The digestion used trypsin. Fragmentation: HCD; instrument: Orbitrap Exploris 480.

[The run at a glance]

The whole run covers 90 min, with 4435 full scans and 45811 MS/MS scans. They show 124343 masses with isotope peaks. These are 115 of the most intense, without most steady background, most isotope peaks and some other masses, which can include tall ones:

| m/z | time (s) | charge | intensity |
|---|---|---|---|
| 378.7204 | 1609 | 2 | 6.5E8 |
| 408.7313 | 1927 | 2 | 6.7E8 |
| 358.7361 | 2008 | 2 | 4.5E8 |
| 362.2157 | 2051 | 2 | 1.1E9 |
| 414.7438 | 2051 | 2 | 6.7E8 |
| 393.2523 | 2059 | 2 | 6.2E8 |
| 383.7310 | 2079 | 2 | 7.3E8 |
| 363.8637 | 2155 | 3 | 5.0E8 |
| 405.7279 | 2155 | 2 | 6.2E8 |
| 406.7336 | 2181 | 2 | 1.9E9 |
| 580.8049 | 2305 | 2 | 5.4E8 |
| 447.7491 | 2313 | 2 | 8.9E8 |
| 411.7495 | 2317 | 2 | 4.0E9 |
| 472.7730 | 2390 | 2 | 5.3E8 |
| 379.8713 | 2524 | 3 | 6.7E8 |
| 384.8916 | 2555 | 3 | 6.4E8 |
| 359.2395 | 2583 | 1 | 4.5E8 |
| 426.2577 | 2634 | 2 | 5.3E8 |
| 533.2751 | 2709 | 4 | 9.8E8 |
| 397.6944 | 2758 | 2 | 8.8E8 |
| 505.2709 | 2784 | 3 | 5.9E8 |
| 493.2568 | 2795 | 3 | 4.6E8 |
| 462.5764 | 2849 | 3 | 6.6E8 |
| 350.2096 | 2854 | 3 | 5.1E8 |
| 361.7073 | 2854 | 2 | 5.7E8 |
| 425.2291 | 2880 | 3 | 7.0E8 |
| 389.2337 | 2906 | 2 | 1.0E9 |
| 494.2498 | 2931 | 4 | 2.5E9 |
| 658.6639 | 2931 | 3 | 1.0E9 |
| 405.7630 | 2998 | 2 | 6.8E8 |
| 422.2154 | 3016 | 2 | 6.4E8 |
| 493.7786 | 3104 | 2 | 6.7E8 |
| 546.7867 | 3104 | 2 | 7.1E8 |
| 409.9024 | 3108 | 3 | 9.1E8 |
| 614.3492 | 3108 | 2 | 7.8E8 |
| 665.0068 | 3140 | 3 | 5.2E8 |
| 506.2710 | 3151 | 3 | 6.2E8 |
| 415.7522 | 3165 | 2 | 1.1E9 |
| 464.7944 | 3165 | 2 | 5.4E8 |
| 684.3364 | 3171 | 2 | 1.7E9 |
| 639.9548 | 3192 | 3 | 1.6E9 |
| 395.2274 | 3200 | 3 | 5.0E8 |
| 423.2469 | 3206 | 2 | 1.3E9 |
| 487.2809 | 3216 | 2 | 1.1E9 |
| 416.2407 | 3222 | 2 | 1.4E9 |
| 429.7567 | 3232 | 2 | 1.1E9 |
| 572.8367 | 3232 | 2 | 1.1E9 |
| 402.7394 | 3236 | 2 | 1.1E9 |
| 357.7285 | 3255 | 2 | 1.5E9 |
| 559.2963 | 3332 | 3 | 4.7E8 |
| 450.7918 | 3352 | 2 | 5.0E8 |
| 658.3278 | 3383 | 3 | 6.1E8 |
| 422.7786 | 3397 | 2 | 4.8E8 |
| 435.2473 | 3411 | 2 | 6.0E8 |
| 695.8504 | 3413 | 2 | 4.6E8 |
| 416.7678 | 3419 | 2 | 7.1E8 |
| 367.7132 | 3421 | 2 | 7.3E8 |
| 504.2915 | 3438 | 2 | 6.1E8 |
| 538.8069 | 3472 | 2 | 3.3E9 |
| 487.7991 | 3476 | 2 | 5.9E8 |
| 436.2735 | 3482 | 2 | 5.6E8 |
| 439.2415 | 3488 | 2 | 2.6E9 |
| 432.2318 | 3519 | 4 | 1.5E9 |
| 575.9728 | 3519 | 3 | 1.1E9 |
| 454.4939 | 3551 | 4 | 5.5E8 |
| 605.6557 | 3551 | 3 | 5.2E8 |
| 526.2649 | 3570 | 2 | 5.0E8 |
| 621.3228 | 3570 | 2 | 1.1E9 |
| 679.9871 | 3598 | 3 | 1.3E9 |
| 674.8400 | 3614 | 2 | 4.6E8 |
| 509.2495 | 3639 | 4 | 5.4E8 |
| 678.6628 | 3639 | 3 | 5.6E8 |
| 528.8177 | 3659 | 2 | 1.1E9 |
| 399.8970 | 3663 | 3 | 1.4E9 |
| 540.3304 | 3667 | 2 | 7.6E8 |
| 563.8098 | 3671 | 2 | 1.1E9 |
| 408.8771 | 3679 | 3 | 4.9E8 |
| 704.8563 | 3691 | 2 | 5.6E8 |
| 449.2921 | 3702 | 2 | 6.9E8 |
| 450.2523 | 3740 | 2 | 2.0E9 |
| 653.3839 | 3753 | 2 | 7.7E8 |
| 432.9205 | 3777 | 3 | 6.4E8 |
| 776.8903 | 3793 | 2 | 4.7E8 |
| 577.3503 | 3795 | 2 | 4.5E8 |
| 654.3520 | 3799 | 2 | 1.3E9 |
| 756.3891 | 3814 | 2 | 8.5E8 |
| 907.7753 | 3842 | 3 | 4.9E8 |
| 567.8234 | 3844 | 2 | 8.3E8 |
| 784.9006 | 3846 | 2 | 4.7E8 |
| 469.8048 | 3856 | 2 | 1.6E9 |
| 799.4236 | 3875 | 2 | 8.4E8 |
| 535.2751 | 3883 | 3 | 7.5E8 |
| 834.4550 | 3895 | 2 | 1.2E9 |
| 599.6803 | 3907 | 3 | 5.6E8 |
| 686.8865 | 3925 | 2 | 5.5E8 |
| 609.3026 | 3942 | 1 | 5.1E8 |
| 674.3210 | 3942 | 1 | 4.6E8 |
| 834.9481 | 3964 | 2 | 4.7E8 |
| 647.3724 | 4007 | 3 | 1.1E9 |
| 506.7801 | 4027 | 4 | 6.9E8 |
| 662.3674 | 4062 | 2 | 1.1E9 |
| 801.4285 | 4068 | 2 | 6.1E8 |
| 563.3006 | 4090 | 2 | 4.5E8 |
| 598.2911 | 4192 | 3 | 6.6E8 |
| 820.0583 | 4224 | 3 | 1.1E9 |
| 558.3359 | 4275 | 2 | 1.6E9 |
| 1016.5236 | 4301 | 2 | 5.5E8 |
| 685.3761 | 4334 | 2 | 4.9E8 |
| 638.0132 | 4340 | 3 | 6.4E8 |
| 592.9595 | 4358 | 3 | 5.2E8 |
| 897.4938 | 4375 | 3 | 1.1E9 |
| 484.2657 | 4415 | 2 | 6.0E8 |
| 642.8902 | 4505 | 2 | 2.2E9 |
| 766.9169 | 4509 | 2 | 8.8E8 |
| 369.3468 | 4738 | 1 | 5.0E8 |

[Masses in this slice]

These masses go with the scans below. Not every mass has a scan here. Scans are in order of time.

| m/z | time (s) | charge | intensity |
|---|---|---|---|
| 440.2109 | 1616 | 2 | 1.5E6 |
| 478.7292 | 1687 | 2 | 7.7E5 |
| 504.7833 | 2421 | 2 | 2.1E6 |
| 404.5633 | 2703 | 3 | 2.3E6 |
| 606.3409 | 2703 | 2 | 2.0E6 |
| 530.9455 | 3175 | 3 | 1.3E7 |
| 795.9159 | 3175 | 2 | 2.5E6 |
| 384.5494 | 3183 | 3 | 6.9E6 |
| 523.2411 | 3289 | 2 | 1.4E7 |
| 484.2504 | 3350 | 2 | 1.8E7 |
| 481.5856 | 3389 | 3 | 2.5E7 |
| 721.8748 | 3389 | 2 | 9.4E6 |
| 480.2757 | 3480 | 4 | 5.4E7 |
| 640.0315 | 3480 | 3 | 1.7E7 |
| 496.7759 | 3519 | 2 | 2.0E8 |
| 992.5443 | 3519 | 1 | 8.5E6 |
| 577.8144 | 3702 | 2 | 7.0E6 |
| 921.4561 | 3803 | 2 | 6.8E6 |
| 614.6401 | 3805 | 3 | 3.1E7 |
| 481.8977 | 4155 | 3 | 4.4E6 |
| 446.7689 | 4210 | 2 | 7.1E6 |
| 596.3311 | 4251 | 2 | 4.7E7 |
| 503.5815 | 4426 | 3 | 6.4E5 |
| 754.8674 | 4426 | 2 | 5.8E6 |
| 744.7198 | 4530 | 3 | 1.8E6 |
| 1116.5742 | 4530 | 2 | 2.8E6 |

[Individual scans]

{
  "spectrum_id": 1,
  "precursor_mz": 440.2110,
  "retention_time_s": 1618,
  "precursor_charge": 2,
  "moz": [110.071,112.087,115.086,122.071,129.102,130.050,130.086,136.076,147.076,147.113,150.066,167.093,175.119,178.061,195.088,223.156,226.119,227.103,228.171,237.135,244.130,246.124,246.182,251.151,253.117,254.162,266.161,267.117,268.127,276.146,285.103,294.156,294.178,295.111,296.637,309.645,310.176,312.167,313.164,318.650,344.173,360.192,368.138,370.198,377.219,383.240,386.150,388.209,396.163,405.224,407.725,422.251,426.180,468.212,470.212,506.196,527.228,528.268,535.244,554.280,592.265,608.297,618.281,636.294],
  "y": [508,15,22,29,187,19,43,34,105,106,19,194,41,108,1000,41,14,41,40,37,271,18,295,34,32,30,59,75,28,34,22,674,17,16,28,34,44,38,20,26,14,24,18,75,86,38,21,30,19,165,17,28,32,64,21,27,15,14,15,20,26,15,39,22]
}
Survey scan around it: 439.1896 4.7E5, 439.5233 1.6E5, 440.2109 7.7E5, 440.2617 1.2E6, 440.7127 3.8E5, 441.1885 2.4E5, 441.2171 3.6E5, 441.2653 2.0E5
Putative peptide: HIHM[+15.9949]TPQ
Assignment confidence: 98%
Matched peaks: 110.07 (Imm-H) | 130.05 (y1-NH3) | 147.08 (y1) | 223.16 (a2) | 226.12 (y2-H2O) | 227.10 (y2-NH3) | 244.13 (y2) | 251.15 (b2) | 268.13 (b4++) | 309.65 (b5-H2O++) | 318.65 (b5++) | 368.14 (internal HM[+15.9949]T-H2O) | 370.20 (b3-H2O) | 386.15 (internal HM[+15.9949]T) | 388.21 (b3) | 535.24 (b4) | 608.30 (a5) | 618.28 (b5-H2O) | 636.29 (b5)

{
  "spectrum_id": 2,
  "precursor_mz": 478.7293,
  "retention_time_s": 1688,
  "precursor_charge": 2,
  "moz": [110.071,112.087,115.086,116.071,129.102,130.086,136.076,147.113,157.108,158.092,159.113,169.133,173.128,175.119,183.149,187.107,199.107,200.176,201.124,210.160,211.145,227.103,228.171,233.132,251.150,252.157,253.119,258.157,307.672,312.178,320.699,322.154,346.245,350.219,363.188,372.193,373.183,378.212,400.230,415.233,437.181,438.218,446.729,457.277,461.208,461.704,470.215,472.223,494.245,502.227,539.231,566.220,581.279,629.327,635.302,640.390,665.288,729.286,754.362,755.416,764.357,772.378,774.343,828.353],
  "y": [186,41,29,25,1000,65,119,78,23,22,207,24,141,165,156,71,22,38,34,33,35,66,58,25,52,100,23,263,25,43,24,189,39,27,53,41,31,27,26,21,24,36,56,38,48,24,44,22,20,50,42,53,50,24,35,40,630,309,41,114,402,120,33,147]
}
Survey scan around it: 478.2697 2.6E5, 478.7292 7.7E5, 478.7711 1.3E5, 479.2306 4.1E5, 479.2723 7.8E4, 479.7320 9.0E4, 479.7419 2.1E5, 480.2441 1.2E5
Putative peptide: KVYEDM[+15.9949]R
Assignment confidence: 99%
Matched peaks: 112.09 (Imm-R-NH3) | 136.08 (Imm-Y) | 157.11 (y1-H2O) | 158.09 (y1-NH3) | 175.12 (y1) | 200.18 (a2) | 210.16 (b2-H2O) | 211.15 (b2-NH3) | 228.17 (b2) | 258.16 (y2-CH4SO) | 322.15 (y2) | 373.18 (y3-CH4SO) | 437.18 (y3) | 446.73 (precursor-CH4SO++) | 470.22 (precursor-NH3++) | 502.23 (y4-CH4SO) | 566.22 (y4) | 635.30 (b5) | 665.29 (y5-CH4SO) | 729.29 (y5) | 764.36 (y6-CH4SO) | 828.35 (y6)

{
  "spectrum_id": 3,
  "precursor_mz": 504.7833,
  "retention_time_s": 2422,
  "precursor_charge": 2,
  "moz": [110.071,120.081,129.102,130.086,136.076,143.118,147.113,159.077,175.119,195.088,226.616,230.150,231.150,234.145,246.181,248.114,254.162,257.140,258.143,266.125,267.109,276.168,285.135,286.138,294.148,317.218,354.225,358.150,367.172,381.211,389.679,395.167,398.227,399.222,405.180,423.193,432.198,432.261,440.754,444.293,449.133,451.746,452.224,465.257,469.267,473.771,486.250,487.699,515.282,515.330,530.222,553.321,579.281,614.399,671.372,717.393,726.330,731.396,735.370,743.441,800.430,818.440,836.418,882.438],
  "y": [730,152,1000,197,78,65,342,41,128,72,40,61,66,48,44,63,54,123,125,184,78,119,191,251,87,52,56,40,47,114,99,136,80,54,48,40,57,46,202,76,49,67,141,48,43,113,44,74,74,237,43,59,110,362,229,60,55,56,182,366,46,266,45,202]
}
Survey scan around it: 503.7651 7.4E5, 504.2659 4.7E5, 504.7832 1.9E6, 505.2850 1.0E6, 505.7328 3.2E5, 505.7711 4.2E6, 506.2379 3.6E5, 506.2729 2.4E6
Putative peptide: AGHEVALVGR
Assignment confidence: 99%
Matched peaks: 110.07 (Imm-H) | 175.12 (y1) | 248.11 (b3-H2O) | 266.13 (b3) | 367.17 (a4) | 395.17 (b4) | 440.75 (y8++) | 444.29 (y4) | 469.27 (y9++) | 515.33 (y5) | 614.40 (y6) | 743.44 (y7)
Another precursor seems to contribute: KFGVGVEM[+15.9949]K, 2+, precursor 505.77. Ions: 147.11 (y1) | 294.15 (y2) | 423.19 (y3) | 432.26 (b4) | 579.28 (y5) | 717.39 (b7) | 735.37 (y7) | 882.44 (y8)

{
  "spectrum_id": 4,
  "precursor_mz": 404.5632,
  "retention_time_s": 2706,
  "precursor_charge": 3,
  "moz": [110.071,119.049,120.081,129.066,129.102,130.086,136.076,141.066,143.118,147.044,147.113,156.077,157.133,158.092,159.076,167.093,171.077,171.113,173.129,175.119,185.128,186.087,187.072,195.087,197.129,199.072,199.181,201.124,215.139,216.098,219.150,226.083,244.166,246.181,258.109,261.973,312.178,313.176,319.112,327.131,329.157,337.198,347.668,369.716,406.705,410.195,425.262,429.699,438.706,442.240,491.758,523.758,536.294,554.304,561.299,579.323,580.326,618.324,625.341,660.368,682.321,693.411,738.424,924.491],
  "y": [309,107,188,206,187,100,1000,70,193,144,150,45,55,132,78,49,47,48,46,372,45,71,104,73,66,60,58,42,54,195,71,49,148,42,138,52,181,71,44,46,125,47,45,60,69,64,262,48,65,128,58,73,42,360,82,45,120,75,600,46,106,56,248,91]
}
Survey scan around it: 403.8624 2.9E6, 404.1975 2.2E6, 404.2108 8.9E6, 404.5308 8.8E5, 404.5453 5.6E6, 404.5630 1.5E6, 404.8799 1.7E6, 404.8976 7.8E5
Putative peptide: RGDIPADGAIVK
Assignment confidence: 90%
Matched peaks: 129.10 (y1-H2O) | 130.09 (y1-NH3) | 147.11 (y1) | 156.08 (b3-H2O++) | 244.17 (y5++) | 246.18 (y2) | 329.16 (b3) | 337.20 (y7++) | 442.24 (b4)

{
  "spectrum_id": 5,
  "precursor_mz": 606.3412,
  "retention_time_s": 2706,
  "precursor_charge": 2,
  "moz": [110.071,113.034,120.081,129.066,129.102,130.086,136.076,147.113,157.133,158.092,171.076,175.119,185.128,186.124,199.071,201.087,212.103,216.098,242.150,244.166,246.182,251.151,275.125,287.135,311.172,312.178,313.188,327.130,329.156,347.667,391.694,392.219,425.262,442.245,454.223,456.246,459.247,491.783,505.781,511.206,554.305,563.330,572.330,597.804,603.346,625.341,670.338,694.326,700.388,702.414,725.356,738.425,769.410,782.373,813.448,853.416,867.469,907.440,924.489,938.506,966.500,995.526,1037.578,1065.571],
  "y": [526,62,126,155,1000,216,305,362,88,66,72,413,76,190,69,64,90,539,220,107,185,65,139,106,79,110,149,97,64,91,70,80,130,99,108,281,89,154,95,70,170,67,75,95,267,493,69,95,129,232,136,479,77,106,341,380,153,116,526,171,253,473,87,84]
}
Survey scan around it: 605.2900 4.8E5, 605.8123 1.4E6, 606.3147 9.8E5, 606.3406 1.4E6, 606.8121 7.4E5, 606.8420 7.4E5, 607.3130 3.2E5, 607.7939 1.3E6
Same neutral mass as scan 4, in a different charge state and at about the same time. Recurring here: that scan's b3, b4, y1 and y2.
Putative peptide: RGDIPADGAIVK
Assignment confidence: 99%
Matched peaks: 129.10 (y1-H2O) | 130.09 (y1-NH3) | 147.11 (y1) | 246.18 (y2) | 329.16 (b3) | 391.69 (b8++) | 442.25 (b4) | 725.36 (b7) | 782.37 (b8) | 853.42 (b9) | 938.51 (a10) | 966.50 (b10) | 1037.58 (a11) | 1065.57 (b11)

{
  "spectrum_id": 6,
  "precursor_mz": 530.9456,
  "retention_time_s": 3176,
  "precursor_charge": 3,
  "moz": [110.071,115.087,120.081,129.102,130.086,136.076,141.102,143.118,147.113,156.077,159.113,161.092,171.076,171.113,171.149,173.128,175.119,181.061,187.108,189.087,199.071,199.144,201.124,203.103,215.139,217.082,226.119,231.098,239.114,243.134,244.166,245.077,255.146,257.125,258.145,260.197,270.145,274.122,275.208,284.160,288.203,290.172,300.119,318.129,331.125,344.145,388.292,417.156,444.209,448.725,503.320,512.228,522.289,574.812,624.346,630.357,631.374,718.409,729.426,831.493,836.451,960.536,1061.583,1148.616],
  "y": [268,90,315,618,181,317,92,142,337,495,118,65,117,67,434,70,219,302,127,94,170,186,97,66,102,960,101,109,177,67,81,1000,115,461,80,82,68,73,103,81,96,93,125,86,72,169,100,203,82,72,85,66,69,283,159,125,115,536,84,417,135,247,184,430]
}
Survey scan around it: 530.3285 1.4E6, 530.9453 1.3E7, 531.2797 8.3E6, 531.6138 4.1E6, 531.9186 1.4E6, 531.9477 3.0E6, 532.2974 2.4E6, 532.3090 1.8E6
Putative peptide: DEVVSTELSQDLKK
Assignment confidence: 99%
Matched peaks: 129.10 (y1-H2O) | 130.09 (y1-NH3) | 147.11 (y1) | 159.11 (internal VS-CO) | 161.09 (internal ST-CO) | 171.08 (internal ST-H2O) | 171.15 (internal VV-CO) | 173.13 (internal LS-CO) | 187.11 (internal VS) | 189.09 (internal ST) | 199.14 (internal VV) | 201.12 (internal LS) | 203.10 (internal TE-CO) | 215.14 (internal EL-CO) | 217.08 (a2) | 231.10 (internal TE) | 243.13 (internal EL) | 245.08 (b2) | 275.21 (y2) | 300.12 (internal STE-H2O) | 318.13 (internal STE) | 331.13 (internal SQD) | 344.15 (b3) | 388.29 (y3) | 444.21 (internal LSQD) | 503.32 (y4) | 522.29 (y9-H2O++) | 574.81 (y10++) | 624.35 (y11++) | 631.37 (y5) | 718.41 (y6) | 831.49 (y7) | 960.54 (y8) | 1061.58 (y9) | 1148.62 (y10)

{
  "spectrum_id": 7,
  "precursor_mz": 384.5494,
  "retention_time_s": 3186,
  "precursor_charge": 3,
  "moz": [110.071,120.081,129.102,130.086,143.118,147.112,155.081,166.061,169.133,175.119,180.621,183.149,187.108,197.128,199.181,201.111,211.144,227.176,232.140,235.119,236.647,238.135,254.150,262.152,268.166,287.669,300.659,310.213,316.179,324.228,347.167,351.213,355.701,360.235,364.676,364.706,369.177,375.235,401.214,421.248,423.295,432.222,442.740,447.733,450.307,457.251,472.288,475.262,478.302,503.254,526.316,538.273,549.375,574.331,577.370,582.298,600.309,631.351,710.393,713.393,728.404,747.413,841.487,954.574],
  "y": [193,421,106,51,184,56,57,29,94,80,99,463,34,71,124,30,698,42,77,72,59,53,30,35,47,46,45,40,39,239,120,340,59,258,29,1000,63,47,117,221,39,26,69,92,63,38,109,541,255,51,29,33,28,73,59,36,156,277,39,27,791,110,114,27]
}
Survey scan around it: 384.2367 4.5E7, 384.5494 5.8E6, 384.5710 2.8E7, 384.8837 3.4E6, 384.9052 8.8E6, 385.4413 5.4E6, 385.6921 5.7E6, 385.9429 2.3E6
Putative peptide: GIPHGAFPLSR
Assignment confidence: 65%
Matched peaks: 110.07 (Imm-H) | 120.08 (Imm-F) | 143.12 (a2) | 175.12 (y1) | 236.65 (y4++) | 262.15 (y2) | 268.17 (b3) | 375.24 (y3) | 442.74 (y8++) | 472.29 (y4) | 747.41 (y7)

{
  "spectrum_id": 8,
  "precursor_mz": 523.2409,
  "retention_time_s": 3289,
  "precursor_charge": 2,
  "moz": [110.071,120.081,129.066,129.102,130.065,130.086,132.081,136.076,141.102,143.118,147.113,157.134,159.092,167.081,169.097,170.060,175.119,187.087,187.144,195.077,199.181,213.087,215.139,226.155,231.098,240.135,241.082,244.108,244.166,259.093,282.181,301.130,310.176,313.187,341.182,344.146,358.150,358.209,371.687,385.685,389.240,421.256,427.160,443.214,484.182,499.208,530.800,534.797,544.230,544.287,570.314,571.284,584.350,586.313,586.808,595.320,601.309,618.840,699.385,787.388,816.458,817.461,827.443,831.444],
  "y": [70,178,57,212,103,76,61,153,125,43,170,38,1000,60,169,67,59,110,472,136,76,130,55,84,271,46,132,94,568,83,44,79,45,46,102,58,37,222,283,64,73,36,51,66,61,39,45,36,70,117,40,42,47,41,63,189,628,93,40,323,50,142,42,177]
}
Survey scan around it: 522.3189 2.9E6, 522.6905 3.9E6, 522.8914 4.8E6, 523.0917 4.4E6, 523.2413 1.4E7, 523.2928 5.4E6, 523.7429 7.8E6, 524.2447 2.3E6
Putative peptide: EEWGWNPK
Assignment confidence: 99%
Matched peaks: 129.10 (y1-H2O) | 130.09 (y1-NH3) | 147.11 (y1) | 159.09 (Imm-W) | 226.16 (y2-H2O) | 231.10 (a2) | 241.08 (b2-H2O) | 244.11 (internal WG) | 244.17 (y2) | 259.09 (b2) | 301.13 (internal WN) | 341.18 (y3-NH3) | 358.15 (internal GWN) | 358.21 (y3) | 385.69 (y6-NH3++) | 427.16 (b3-H2O) | 484.18 (b4-H2O) | 544.23 (internal WGWN) | 544.29 (y4) | 601.31 (y5) | 787.39 (y6)

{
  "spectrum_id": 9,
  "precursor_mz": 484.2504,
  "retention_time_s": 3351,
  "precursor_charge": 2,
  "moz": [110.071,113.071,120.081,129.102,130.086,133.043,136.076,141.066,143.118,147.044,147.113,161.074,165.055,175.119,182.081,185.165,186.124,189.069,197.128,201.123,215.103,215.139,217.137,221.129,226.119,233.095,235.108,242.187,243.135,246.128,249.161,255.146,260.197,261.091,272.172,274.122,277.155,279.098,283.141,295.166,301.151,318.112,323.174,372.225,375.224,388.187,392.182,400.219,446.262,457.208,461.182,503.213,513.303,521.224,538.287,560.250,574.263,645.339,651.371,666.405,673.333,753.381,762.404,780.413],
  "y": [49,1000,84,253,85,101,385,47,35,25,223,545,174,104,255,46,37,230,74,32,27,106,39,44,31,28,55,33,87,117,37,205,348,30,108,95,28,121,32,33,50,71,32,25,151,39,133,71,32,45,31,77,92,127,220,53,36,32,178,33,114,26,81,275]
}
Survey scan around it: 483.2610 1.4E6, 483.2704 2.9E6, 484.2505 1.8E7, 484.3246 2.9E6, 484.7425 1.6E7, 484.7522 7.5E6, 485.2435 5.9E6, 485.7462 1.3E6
Putative peptide: GKDVIC[+57.0215]IY
Assignment confidence: 90%
Matched peaks: 133.04 (Imm-C(cam)) | 136.08 (Imm-Y) | 182.08 (y1) | 186.12 (b2) | 277.16 (y2-H2O) | 283.14 (b3-H2O) | 295.17 (y2) | 301.15 (b3) | 372.23 (a4) | 400.22 (b4) | 513.30 (b5) | 645.34 (a6) | 673.33 (b6)

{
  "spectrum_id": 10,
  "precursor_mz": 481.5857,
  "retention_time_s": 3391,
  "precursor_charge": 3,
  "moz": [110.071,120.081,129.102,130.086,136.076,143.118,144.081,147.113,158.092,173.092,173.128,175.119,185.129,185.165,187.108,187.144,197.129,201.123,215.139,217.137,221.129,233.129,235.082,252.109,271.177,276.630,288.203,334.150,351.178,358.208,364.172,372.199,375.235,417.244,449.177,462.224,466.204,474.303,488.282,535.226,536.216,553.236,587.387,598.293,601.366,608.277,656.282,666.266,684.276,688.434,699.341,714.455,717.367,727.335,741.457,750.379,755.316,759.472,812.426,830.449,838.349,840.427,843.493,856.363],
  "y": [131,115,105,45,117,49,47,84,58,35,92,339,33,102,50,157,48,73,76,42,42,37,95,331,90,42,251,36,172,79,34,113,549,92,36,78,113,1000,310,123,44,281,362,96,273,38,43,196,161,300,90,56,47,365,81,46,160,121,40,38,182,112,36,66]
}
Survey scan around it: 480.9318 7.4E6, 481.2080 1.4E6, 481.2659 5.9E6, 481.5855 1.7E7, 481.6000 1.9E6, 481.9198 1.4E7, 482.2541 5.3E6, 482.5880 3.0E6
Putative peptide: NHVDSMATLVSIR
Assignment confidence: 99%
Matched peaks: 110.07 (Imm-H) | 158.09 (y1-NH3) | 173.09 (internal AT) | 173.13 (internal SI-CO) | 175.12 (y1) | 187.11 (internal VS) | 187.14 (internal TL-CO) | 197.13 (internal TL-H2O) | 201.12 (internal SI) | 215.14 (internal TL) | 235.08 (b2-NH3) | 252.11 (b2) | 271.18 (y2-NH3) | 288.20 (y2) | 334.15 (b3-NH3) | 351.18 (b3) | 358.21 (y3-NH3) | 375.24 (y3) | 449.18 (b4-NH3) | 466.20 (b4) | 474.30 (y4) | 535.23 (b5-H2O) | 553.24 (b5) | 587.39 (y5) | 656.28 (a6) | 666.27 (b6-H2O) | 684.28 (b6) | 688.43 (y6) | 741.46 (y7-H2O) | 755.32 (b7) | 759.47 (y7) | 838.35 (b8-H2O) | 856.36 (b8)
Another precursor seems to contribute: SRQPEEILAEIR, 3+, precursor 480.93. Ions: 372.20 (b3) | 417.24 (y3) | 488.28 (y4) | 598.29 (b5) | 601.37 (y5) | 714.46 (y6) | 727.34 (b6) | 840.43 (b7) | 843.49 (y7)

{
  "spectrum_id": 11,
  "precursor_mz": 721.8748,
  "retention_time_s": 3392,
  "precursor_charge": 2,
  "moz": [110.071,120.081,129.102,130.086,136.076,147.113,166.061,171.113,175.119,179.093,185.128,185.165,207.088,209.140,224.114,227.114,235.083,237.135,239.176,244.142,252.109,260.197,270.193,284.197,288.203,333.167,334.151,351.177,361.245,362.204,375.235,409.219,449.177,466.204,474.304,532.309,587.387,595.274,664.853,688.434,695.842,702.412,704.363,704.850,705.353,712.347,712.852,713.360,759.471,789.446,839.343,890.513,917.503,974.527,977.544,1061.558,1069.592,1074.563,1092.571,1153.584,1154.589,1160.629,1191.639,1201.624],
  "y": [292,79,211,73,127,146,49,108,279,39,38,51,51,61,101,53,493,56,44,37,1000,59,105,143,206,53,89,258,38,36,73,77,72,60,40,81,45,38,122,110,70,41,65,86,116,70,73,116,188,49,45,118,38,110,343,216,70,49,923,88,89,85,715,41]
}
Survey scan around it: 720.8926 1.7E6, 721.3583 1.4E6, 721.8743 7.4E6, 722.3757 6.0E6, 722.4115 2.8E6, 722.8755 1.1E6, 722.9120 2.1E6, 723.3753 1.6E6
The same neutral mass as scan 10, in a different charge state and at about the same time. Recurring here: that scan's b4, y1, y2, y3, y4, y5, y6 and y7.
Putative peptide: NHVDSMATLVSIR
Assignment confidence: 99%
Matched peaks: 110.07 (Imm-H) | 175.12 (y1) | 209.14 (internal HV-CO) | 224.11 (a2) | 235.08 (b2-NH3) | 237.14 (internal HV) | 252.11 (b2) | 270.19 (y2-H2O) | 288.20 (y2) | 333.17 (b3-H2O) | 334.15 (b3-NH3) | 351.18 (b3) | 375.24 (y3) | 449.18 (b4-NH3) | 466.20 (b4) | 474.30 (y4) | 587.39 (y5) | 664.85 (y12++) | 688.43 (y6) | 713.36 (precursor-NH3++) | 759.47 (y7) | 839.34 (b8-NH3) | 890.51 (y8) | 977.54 (y9) | 1074.56 (y10-H2O) | 1092.57 (y10) | 1191.64 (y11)
Another precursor seems to contribute: VAIVSGGASGIGLGTGK, 2+, precursor 722.41. Ions: 147.11 (y1) | 171.11 (b2) | 284.20 (b3) | 362.20 (y4) | 532.31 (y6) | 702.41 (y8) | 789.45 (y9) | 917.50 (y11) | 974.53 (y12) | 1061.56 (y13) | 1160.63 (y14)

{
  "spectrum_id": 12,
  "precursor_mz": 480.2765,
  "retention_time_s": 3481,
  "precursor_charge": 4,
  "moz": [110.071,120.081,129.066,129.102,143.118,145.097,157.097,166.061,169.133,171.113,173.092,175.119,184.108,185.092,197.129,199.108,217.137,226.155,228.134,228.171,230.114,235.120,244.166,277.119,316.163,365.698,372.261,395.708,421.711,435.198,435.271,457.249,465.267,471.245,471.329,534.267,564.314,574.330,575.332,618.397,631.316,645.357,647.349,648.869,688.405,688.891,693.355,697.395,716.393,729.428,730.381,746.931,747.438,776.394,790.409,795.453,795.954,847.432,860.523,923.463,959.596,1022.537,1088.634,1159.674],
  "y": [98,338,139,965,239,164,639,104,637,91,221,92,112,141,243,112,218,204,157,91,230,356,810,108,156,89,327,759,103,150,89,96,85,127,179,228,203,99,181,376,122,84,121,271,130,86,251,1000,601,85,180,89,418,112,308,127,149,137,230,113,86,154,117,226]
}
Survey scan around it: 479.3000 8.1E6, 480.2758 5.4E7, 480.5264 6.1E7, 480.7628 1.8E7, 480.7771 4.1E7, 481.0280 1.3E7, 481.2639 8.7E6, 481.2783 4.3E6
Putative peptide: VGATPVPHAEVLEFVKPK
Assignment confidence: 99%
Matched peaks: 110.07 (Imm-H) | 120.08 (Imm-F) | 129.07 (internal GA) | 129.10 (a2) | 145.10 (internal AT-CO) | 157.10 (b2) | 169.13 (internal PV-CO) | 171.11 (internal TP-CO) | 173.09 (internal AT) | 197.13 (internal PV) | 199.11 (internal TP) | 226.16 (y2-H2O) | 228.13 (b3) | 228.17 (internal VK) | 230.11 (internal GAT) | 235.12 (internal PH) | 244.17 (y2) | 277.12 (internal EF) | 372.26 (y3) | 435.20 (internal PHAE) | 465.27 (y12+++) | 471.25 (b10-H2O++) | 471.33 (y4) | 534.27 (internal PHAEV) | 618.40 (y5) | 631.32 (internal PVPHAE) | 647.35 (internal PHAEVL) | 648.87 (y11++) | 697.40 (y12++) | 729.43 (y6-H2O) | 746.93 (y13++) | 747.44 (y6) | 795.45 (y14++) | 795.95 (y14++ isotope) | 860.52 (y7) | 959.60 (y8) | 1088.63 (y9) | 1159.67 (y10)

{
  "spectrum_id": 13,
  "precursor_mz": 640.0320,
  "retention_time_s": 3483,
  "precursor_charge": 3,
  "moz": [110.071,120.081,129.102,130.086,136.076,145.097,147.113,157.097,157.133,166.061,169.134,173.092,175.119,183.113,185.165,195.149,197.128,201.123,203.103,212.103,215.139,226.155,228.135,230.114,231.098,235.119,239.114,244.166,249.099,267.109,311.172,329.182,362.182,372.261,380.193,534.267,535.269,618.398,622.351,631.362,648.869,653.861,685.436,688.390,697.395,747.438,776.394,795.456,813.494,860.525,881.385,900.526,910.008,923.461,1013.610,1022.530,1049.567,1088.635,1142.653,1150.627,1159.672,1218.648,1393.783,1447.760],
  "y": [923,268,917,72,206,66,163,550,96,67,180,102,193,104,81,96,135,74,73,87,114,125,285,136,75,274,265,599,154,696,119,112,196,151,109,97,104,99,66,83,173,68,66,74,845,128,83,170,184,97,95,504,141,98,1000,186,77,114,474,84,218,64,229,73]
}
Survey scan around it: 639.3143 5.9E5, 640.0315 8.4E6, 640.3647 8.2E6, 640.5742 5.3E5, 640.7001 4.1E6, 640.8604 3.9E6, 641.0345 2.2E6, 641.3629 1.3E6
The same neutral mass as scan 12, at another charge and at about the same time. Recurring here: that scan's y5, y6, y7, y9, y10, y11++, y12++ and y14++.
Putative peptide: VGATPVPHAEVLEFVKPK
Assignment confidence: 99%
Matched peaks: 110.07 (Imm-H) | 120.08 (Imm-F) | 129.10 (a2) | 130.09 (y1-NH3) | 145.10 (internal AT-CO) | 147.11 (y1) | 157.10 (b2) | 169.13 (internal PV-CO) | 173.09 (internal AT) | 197.13 (internal PV) | 212.10 (internal GAT-H2O) | 226.16 (y2-H2O) | 228.14 (b3) | 230.11 (internal GAT) | 235.12 (internal PH) | 244.17 (y2) | 311.17 (b4-H2O) | 329.18 (b4) | 372.26 (y3) | 534.27 (internal PHAEV) | 618.40 (y5) | 622.35 (b7) | 648.87 (y11++) | 688.39 (y12-H2O++) | 697.40 (y12++) | 747.44 (y6) | 795.46 (y14++) | 860.53 (y7) | 910.01 (y17++) | 1088.64 (y9) | 1142.65 (y10-NH3) | 1159.67 (y10) | 1393.78 (y12) | 1447.76 (b14)

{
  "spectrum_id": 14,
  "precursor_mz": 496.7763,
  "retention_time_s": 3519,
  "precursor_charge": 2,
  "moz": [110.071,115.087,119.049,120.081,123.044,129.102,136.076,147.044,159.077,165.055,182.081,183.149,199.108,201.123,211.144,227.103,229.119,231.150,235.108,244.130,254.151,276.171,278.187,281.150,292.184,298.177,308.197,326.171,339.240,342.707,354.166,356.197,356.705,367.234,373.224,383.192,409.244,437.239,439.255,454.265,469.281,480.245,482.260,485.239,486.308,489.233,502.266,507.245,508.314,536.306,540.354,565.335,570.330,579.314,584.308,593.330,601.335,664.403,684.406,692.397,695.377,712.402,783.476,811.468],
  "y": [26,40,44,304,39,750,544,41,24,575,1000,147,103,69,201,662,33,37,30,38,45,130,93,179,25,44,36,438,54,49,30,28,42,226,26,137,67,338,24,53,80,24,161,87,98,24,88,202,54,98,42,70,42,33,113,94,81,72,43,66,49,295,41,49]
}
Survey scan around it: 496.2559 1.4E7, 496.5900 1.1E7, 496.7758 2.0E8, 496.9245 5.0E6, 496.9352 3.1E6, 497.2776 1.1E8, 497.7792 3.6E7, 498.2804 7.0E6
Putative peptide: FKPLPEVY
Assignment confidence: 98%
Matched peaks: 120.08 (Imm-F) | 136.08 (Imm-Y) | 182.08 (y1) | 276.17 (b2) | 281.15 (y2) | 292.18 (b5++) | 308.20 (internal PLP) | 326.17 (internal PEV) | 339.24 (internal KPL) | 356.20 (b3-NH3) | 356.71 (b6++) | 373.22 (b3) | 437.24 (internal PLPE) | 439.26 (internal LPEV) | 469.28 (b4-NH3) | 486.31 (b4) | 489.23 (y4-H2O) | 507.25 (y4) | 536.31 (internal PLPEV) | 684.41 (a6) | 695.38 (b6-NH3) | 712.40 (b6) | 783.48 (a7) | 811.47 (b7)

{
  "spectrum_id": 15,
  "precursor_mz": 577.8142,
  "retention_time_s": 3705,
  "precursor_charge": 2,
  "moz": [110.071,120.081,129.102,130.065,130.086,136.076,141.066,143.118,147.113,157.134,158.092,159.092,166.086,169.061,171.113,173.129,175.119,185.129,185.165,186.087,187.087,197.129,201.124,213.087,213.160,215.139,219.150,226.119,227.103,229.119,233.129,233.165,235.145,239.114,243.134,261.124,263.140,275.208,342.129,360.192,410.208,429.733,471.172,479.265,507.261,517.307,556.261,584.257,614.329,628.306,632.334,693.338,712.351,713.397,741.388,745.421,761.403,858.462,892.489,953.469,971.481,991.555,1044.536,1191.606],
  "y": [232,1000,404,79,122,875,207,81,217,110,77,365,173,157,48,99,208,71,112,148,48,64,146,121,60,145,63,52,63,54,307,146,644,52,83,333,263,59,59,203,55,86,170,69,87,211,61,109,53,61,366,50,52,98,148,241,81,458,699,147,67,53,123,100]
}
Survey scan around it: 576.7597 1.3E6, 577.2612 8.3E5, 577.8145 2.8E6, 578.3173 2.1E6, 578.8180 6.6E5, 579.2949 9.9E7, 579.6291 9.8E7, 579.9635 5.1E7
Putative peptide: YVFIDTAGLR
Assignment confidence: 99%
Matched peaks: 120.08 (Imm-F) | 136.08 (Imm-Y) | 143.12 (internal GL-CO) | 158.09 (y1-NH3) | 171.11 (internal GL) | 175.12 (y1) | 201.12 (internal ID-CO) | 229.12 (internal ID) | 235.15 (a2) | 263.14 (b2) | 410.21 (b3) | 517.31 (y5) | 614.33 (y6-H2O) | 632.33 (y6) | 745.42 (y7) | 892.49 (y8) | 991.56 (y9)

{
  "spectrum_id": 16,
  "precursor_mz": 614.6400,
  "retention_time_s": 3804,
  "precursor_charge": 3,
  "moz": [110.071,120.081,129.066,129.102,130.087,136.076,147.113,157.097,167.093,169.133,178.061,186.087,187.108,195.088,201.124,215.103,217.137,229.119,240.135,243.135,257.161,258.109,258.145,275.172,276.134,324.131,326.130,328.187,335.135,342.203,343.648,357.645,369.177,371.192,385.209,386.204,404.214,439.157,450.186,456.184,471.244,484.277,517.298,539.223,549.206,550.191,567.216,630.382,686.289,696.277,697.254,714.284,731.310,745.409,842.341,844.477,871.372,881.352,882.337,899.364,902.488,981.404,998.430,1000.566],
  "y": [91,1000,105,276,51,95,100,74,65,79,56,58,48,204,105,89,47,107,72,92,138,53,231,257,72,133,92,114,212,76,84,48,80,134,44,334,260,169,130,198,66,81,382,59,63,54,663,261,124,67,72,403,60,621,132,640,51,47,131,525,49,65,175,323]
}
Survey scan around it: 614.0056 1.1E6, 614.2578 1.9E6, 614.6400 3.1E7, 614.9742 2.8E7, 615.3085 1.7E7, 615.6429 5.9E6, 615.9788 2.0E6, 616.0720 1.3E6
Putative peptide: GHEDQFQGVVDIIEQK
Assignment confidence: 99%
Matched peaks: 110.07 (Imm-H) | 120.08 (Imm-F) | 129.10 (y1-H2O) | 130.09 (y1-NH3) | 147.11 (y1) | 157.10 (internal GV) | 167.09 (a2) | 186.09 (internal QG) | 187.11 (internal VD-CO) | 195.09 (b2) | 201.12 (internal DI-CO) | 215.10 (internal VD) | 229.12 (internal DI) | 243.14 (internal IE) | 257.16 (y2-H2O) | 258.11 (internal EQ) | 258.15 (y2-NH3) | 275.17 (y2) | 276.13 (internal QF) | 324.13 (b3) | 328.19 (internal VDI) | 342.20 (internal DII) | 357.65 (b6++) | 371.19 (internal IEQ) | 386.20 (y3-H2O) | 404.21 (y3) | 439.16 (b4) | 450.19 (b8++) | 471.24 (internal DIIE) | 484.28 (internal IIEQ) | 517.30 (y4) | 539.22 (a5) | 549.21 (b5-H2O) | 550.19 (b5-NH3) | 567.22 (b5) | 630.38 (y5) | 686.29 (a6) | 696.28 (b6-H2O) | 697.25 (b6-NH3) | 714.28 (b6) | 745.41 (y6) | 842.34 (b7) | 844.48 (y7) | 871.37 (a8) | 881.35 (b8-H2O) | 882.34 (b8-NH3) | 899.36 (b8) | 981.40 (b9-NH3) | 998.43 (b9) | 1000.57 (y9)

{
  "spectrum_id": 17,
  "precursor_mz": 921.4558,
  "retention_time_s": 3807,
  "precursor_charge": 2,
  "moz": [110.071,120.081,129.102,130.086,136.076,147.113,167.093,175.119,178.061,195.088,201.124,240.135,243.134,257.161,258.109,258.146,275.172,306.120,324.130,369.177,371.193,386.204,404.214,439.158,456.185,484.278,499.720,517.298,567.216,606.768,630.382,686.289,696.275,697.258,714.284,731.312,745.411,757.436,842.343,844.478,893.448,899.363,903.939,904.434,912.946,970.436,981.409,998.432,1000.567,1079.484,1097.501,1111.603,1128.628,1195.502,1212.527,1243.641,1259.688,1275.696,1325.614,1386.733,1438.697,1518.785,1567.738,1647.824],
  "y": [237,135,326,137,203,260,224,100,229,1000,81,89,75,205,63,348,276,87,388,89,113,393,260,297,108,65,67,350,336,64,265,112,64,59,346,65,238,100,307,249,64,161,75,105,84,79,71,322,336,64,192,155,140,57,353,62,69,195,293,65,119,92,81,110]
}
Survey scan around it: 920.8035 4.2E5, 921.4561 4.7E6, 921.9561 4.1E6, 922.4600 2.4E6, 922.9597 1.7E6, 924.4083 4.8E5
Same neutral mass as scan 16, in a different charge state and at about the same time. Shared peaks include scan 16's y1, y2, y3, y4, y5, y6, y7 and y9.
Putative peptide: GHEDQFQGVVDIIEQK
Assignment confidence: 99%
Matched peaks: 110.07 (Imm-H) | 120.08 (Imm-F) | 129.10 (y1-H2O) | 130.09 (y1-NH3) | 147.11 (y1) | 167.09 (a2) | 195.09 (b2) | 243.13 (internal IE) | 257.16 (y2-H2O) | 258.11 (internal EQ) | 258.15 (y2-NH3) | 275.17 (y2) | 306.12 (b3-H2O) | 324.13 (b3) | 371.19 (internal IEQ) | 386.20 (y3-H2O) | 404.21 (y3) | 439.16 (b4) | 484.28 (internal IIEQ) | 499.72 (b9++) | 517.30 (y4) | 567.22 (b5) | 606.77 (b11++) | 630.38 (y5) | 686.29 (a6) | 696.28 (b6-H2O) | 697.26 (b6-NH3) | 714.28 (b6) | 745.41 (y6) | 842.34 (b7) | 844.48 (y7) | 899.36 (b8) | 912.95 (precursor-NH3++) | 970.44 (a9) | 981.41 (b9-NH3) | 998.43 (b9) | 1000.57 (y9) | 1079.48 (b10-H2O) | 1097.50 (b10) | 1111.60 (y10-NH3) | 1128.63 (y10) | 1195.50 (b11-NH3) | 1212.53 (b11) | 1275.70 (y11) | 1325.61 (b12) | 1386.73 (y12-NH3) | 1438.70 (b13) | 1518.79 (y13) | 1567.74 (b14) | 1647.82 (y14)

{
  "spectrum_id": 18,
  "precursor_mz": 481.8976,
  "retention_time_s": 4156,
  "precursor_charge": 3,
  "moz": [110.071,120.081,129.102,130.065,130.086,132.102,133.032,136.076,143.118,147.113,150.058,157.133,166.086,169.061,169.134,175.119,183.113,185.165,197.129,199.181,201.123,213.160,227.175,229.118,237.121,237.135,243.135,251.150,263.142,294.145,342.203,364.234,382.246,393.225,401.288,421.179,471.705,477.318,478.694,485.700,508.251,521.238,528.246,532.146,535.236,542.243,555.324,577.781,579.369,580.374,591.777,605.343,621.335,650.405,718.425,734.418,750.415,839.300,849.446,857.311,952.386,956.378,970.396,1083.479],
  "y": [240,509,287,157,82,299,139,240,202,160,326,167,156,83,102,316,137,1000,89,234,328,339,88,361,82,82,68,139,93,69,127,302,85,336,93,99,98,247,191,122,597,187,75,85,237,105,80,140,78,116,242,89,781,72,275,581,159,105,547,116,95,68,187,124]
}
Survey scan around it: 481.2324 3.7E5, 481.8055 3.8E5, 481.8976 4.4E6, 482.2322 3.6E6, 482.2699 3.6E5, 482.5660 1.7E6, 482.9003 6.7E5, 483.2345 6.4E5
Putative peptide: no peptide assigned

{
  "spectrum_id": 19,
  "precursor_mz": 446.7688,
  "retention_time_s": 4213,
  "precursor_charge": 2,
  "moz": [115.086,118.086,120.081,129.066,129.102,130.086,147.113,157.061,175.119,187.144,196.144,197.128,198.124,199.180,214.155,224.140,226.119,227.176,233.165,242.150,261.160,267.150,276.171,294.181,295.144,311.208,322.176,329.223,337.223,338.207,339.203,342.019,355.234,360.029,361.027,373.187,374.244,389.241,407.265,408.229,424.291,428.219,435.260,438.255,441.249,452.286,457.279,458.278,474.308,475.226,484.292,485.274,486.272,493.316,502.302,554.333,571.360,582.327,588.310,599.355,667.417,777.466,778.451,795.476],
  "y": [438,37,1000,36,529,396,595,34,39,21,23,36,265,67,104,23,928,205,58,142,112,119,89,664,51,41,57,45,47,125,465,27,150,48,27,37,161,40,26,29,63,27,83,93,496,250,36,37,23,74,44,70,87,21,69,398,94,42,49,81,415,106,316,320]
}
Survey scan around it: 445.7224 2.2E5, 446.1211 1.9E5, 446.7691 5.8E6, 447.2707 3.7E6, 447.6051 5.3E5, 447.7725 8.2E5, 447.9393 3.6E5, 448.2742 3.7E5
Putative peptide: PQILFFK
Assignment confidence: 99%
Matched peaks: 120.08 (Imm-F) | 129.10 (y1-H2O) | 130.09 (y1-NH3) | 147.11 (y1) | 198.12 (a2) | 199.18 (internal IL-CO) | 214.16 (internal QI-CO) | 226.12 (b2) | 227.18 (internal IL) | 233.17 (internal LF-CO) | 242.15 (internal QI) | 261.16 (internal LF) | 267.15 (internal FF-CO) | 276.17 (y2-H2O) | 294.18 (y2) | 295.14 (internal FF) | 311.21 (a3) | 322.18 (b3-NH3) | 339.20 (b3) | 355.23 (internal QIL) | 374.24 (internal ILF) | 408.23 (internal LFF) | 424.29 (a4) | 435.26 (b4-NH3) | 438.26 (precursor-NH3++) | 441.25 (y3) | 452.29 (b4) | 502.30 (internal QILF) | 554.33 (y4) | 571.36 (a5) | 582.33 (b5-NH3) | 599.36 (b5) | 667.42 (y5) | 778.45 (y6-NH3) | 795.48 (y6)

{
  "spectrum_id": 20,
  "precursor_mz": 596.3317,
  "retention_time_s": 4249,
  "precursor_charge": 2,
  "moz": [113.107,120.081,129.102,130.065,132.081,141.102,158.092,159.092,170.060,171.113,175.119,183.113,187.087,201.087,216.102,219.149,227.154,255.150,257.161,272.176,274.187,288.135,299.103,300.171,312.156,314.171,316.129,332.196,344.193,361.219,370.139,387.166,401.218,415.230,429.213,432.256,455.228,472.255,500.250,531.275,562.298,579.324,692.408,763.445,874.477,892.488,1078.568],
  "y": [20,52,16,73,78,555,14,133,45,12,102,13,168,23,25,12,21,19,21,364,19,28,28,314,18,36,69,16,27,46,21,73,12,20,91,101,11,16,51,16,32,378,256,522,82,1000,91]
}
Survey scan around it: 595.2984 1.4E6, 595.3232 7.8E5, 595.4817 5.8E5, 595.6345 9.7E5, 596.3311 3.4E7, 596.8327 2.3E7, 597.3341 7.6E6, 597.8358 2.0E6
Putative peptide: LWEAIFASVR
Assignment confidence: 99%
Matched peaks: 120.08 (Imm-F) | 158.09 (y1-NH3) | 159.09 (Imm-W) | 175.12 (y1) | 201.09 (internal EA) | 257.16 (y2-NH3) | 272.18 (a2) | 274.19 (y2) | 288.14 (internal WE-CO) | 300.17 (b2) | 314.17 (internal EAI) | 316.13 (internal WE) | 332.20 (internal AIF) | 344.19 (y3-NH3) | 361.22 (y3) | 387.17 (internal WEA) | 401.22 (a3) | 415.23 (y4-NH3) | 429.21 (b3) | 432.26 (y4) | 472.26 (a4) | 500.25 (b4) | 531.28 (y9-NH3++) | 562.30 (y5-NH3) | 579.32 (y5) | 692.41 (y6) | 763.45 (y7) | 874.48 (y8-H2O) | 892.49 (y8) | 1078.57 (y9)

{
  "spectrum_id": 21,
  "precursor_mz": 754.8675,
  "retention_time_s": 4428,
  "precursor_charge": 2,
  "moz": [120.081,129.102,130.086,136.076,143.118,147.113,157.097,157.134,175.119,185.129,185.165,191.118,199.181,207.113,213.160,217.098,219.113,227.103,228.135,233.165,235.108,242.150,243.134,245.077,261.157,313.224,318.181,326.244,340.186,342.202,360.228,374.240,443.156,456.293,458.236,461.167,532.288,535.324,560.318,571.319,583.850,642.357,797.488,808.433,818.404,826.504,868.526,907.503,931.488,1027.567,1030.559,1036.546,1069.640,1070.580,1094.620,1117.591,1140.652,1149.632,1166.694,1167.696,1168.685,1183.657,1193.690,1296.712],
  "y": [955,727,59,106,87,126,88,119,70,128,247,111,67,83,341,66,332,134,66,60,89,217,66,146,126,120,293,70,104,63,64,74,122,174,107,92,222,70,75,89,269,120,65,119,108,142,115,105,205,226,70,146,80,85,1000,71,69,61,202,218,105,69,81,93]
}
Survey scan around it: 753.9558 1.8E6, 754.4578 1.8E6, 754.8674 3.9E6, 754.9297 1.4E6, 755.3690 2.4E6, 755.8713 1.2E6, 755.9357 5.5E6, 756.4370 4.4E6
Putative peptide: EDFSVIEEWLNK
Assignment confidence: 99%
Matched peaks: 120.08 (Imm-F) | 129.10 (y1-H2O) | 130.09 (y1-NH3) | 147.11 (y1) | 245.08 (b2) | 261.16 (y2) | 342.20 (internal VIE) | 374.24 (y3) | 461.17 (b4-H2O) | 560.32 (y4) | 818.40 (y6) | 931.49 (y7) | 1030.56 (y8) | 1117.59 (y9)
Another precursor seems to contribute: AIGVPPGLAIVAFGPK, 2+, precursor 753.96. Ions: 185.13 (b2) | 242.15 (b3) | 535.32 (b6) | 1069.64 (y11) | 1166.69 (y12)

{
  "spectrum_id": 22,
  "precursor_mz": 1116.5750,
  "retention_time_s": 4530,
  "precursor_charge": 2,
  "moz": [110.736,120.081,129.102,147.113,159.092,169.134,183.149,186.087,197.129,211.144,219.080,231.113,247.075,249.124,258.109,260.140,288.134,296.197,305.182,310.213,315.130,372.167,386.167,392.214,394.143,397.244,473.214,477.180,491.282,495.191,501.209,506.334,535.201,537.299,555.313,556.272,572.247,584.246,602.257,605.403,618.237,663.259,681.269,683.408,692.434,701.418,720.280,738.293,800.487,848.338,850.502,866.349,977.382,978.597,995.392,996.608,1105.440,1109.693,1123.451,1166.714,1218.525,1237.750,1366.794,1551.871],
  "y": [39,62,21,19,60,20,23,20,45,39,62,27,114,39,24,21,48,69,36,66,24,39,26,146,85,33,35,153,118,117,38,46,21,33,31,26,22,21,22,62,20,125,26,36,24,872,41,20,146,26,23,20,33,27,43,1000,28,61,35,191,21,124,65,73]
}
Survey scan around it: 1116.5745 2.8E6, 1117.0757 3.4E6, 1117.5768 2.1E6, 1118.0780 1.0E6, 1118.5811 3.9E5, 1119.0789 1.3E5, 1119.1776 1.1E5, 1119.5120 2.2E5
Putative peptide: DMFTWGQEAGIPVVPIVSSAK
Assignment confidence: 99%
Matched peaks: 120.08 (Imm-F) | 129.10 (y1-H2O) | 147.11 (y1) | 159.09 (Imm-W) | 169.13 (internal PV-CO) | 183.15 (internal IP-CO) | 186.09 (internal GQ) | 197.13 (internal PV) | 211.14 (internal IP) | 219.08 (a2) | 231.11 (internal FT-H2O) | 247.08 (b2) | 249.12 (internal FT) | 258.11 (internal QE) | 260.14 (internal TW-CO) | 288.13 (internal TW) | 296.20 (internal PVV) | 305.18 (y3) | 310.21 (internal IPV) | 315.13 (internal GQE) | 372.17 (internal WGQ) | 386.17 (internal GQEA) | 392.21 (y4) | 394.14 (b3) | 397.24 (internal PIVS) | 473.21 (internal TWGQ) | 477.18 (b4-H2O) | 491.28 (y5) | 495.19 (b4) | 501.21 (internal WGQE) | 506.33 (internal PVVPI) | 555.31 (internal PIVSSA) | 605.40 (internal PVVPIV) | 663.26 (b5-H2O) | 681.27 (b5) | 683.41 (y7-H2O) | 701.42 (y7) | 720.28 (b6-H2O) | 738.29 (b6) | 800.49 (y8) | 848.34 (b7-H2O) | 866.35 (b7) | 977.38 (b8-H2O) | 978.60 (y10-H2O) | 995.39 (b8) | 996.61 (y10) | 1105.44 (b10-H2O) | 1109.69 (y11) | 1123.45 (b10) | 1166.71 (y12) | 1218.53 (b11-H2O) | 1237.75 (y13) | 1366.79 (y14) | 1551.87 (y16)

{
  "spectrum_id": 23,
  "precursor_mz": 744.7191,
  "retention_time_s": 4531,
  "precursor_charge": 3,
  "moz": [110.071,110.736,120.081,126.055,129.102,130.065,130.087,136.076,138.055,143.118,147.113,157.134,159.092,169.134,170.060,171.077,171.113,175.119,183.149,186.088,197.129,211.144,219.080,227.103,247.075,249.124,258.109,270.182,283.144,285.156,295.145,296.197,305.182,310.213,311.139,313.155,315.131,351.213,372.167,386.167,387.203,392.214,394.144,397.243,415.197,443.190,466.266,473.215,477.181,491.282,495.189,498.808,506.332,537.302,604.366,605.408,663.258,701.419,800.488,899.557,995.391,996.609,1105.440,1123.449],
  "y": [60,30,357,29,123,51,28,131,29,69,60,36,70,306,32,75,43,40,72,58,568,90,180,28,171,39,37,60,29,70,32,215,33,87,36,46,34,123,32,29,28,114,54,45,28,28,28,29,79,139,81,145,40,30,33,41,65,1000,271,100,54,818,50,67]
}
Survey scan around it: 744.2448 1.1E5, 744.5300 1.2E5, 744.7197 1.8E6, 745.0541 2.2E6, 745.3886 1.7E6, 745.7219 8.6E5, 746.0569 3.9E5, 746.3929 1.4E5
The same neutral mass as scan 22, in a different charge state and at about the same time. Recurring here: scan 22's b10, y1, y3, y4, y5, y7, y8 and y10.
Putative peptide: DMFTWGQEAGIPVVPIVSSAK
Assignment confidence: 99%
Matched peaks: 120.08 (Imm-F) | 129.10 (y1-H2O) | 130.09 (y1-NH3) | 143.12 (internal GI-CO) | 147.11 (y1) | 159.09 (Imm-W) | 169.13 (internal PV-CO) | 171.11 (internal GI) | 183.15 (internal IP-CO) | 186.09 (internal GQ) | 197.13 (internal PV) | 211.14 (internal IP) | 219.08 (a2) | 247.08 (b2) | 249.12 (internal FT) | 258.11 (internal QE) | 296.20 (internal PVV) | 305.18 (y3) | 310.21 (internal IPV) | 315.13 (internal GQE) | 351.21 (y7++) | 372.17 (internal WGQ) | 386.17 (internal GQEA) | 392.21 (y4) | 394.14 (b3) | 397.24 (internal PIVS) | 473.22 (internal TWGQ) | 477.18 (b4-H2O) | 491.28 (y5) | 495.19 (b4) | 498.81 (y10++) | 506.33 (internal PVVPI) | 604.37 (y6) | 663.26 (b5-H2O) | 701.42 (y7) | 800.49 (y8) | 899.56 (y9) | 995.39 (b8) | 996.61 (y10) | 1105.44 (b10-H2O) | 1123.45 (b10)

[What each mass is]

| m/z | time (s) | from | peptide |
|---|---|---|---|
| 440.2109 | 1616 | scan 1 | HIHM[+15.9949]TPQ |
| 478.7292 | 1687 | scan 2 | KVYEDM[+15.9949]R |
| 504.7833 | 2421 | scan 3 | AGHEVALVGR |
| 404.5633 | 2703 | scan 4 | RGDIPADGAIVK |
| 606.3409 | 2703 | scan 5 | RGDIPADGAIVK |
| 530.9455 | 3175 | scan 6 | DEVVSTELSQDLKK |
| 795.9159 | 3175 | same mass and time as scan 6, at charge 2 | DEVVSTELSQDLKK |
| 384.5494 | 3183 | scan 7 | GIPHGAFPLSR (uncertain) |
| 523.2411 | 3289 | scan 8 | EEWGWNPK |
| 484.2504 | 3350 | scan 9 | GKDVIC[+57.0215]IY |
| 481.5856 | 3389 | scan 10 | NHVDSMATLVSIR |
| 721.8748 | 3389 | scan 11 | NHVDSMATLVSIR |
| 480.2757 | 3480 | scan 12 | VGATPVPHAEVLEFVKPK |
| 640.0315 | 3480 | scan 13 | VGATPVPHAEVLEFVKPK |
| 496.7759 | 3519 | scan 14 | FKPLPEVY |
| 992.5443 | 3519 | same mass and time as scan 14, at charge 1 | FKPLPEVY |
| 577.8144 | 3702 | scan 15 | YVFIDTAGLR |
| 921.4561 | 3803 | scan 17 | GHEDQFQGVVDIIEQK |
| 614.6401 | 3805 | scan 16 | GHEDQFQGVVDIIEQK |
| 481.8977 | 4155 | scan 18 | not assigned |
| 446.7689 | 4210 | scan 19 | PQILFFK |
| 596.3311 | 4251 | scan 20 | LWEAIFASVR |
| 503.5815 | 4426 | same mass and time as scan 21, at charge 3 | EDFSVIEEWLNK |
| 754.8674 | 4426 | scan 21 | EDFSVIEEWLNK |
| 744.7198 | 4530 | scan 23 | DMFTWGQEAGIPVVPIVSSAK |
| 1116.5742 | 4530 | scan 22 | DMFTWGQEAGIPVVPIVSSAK |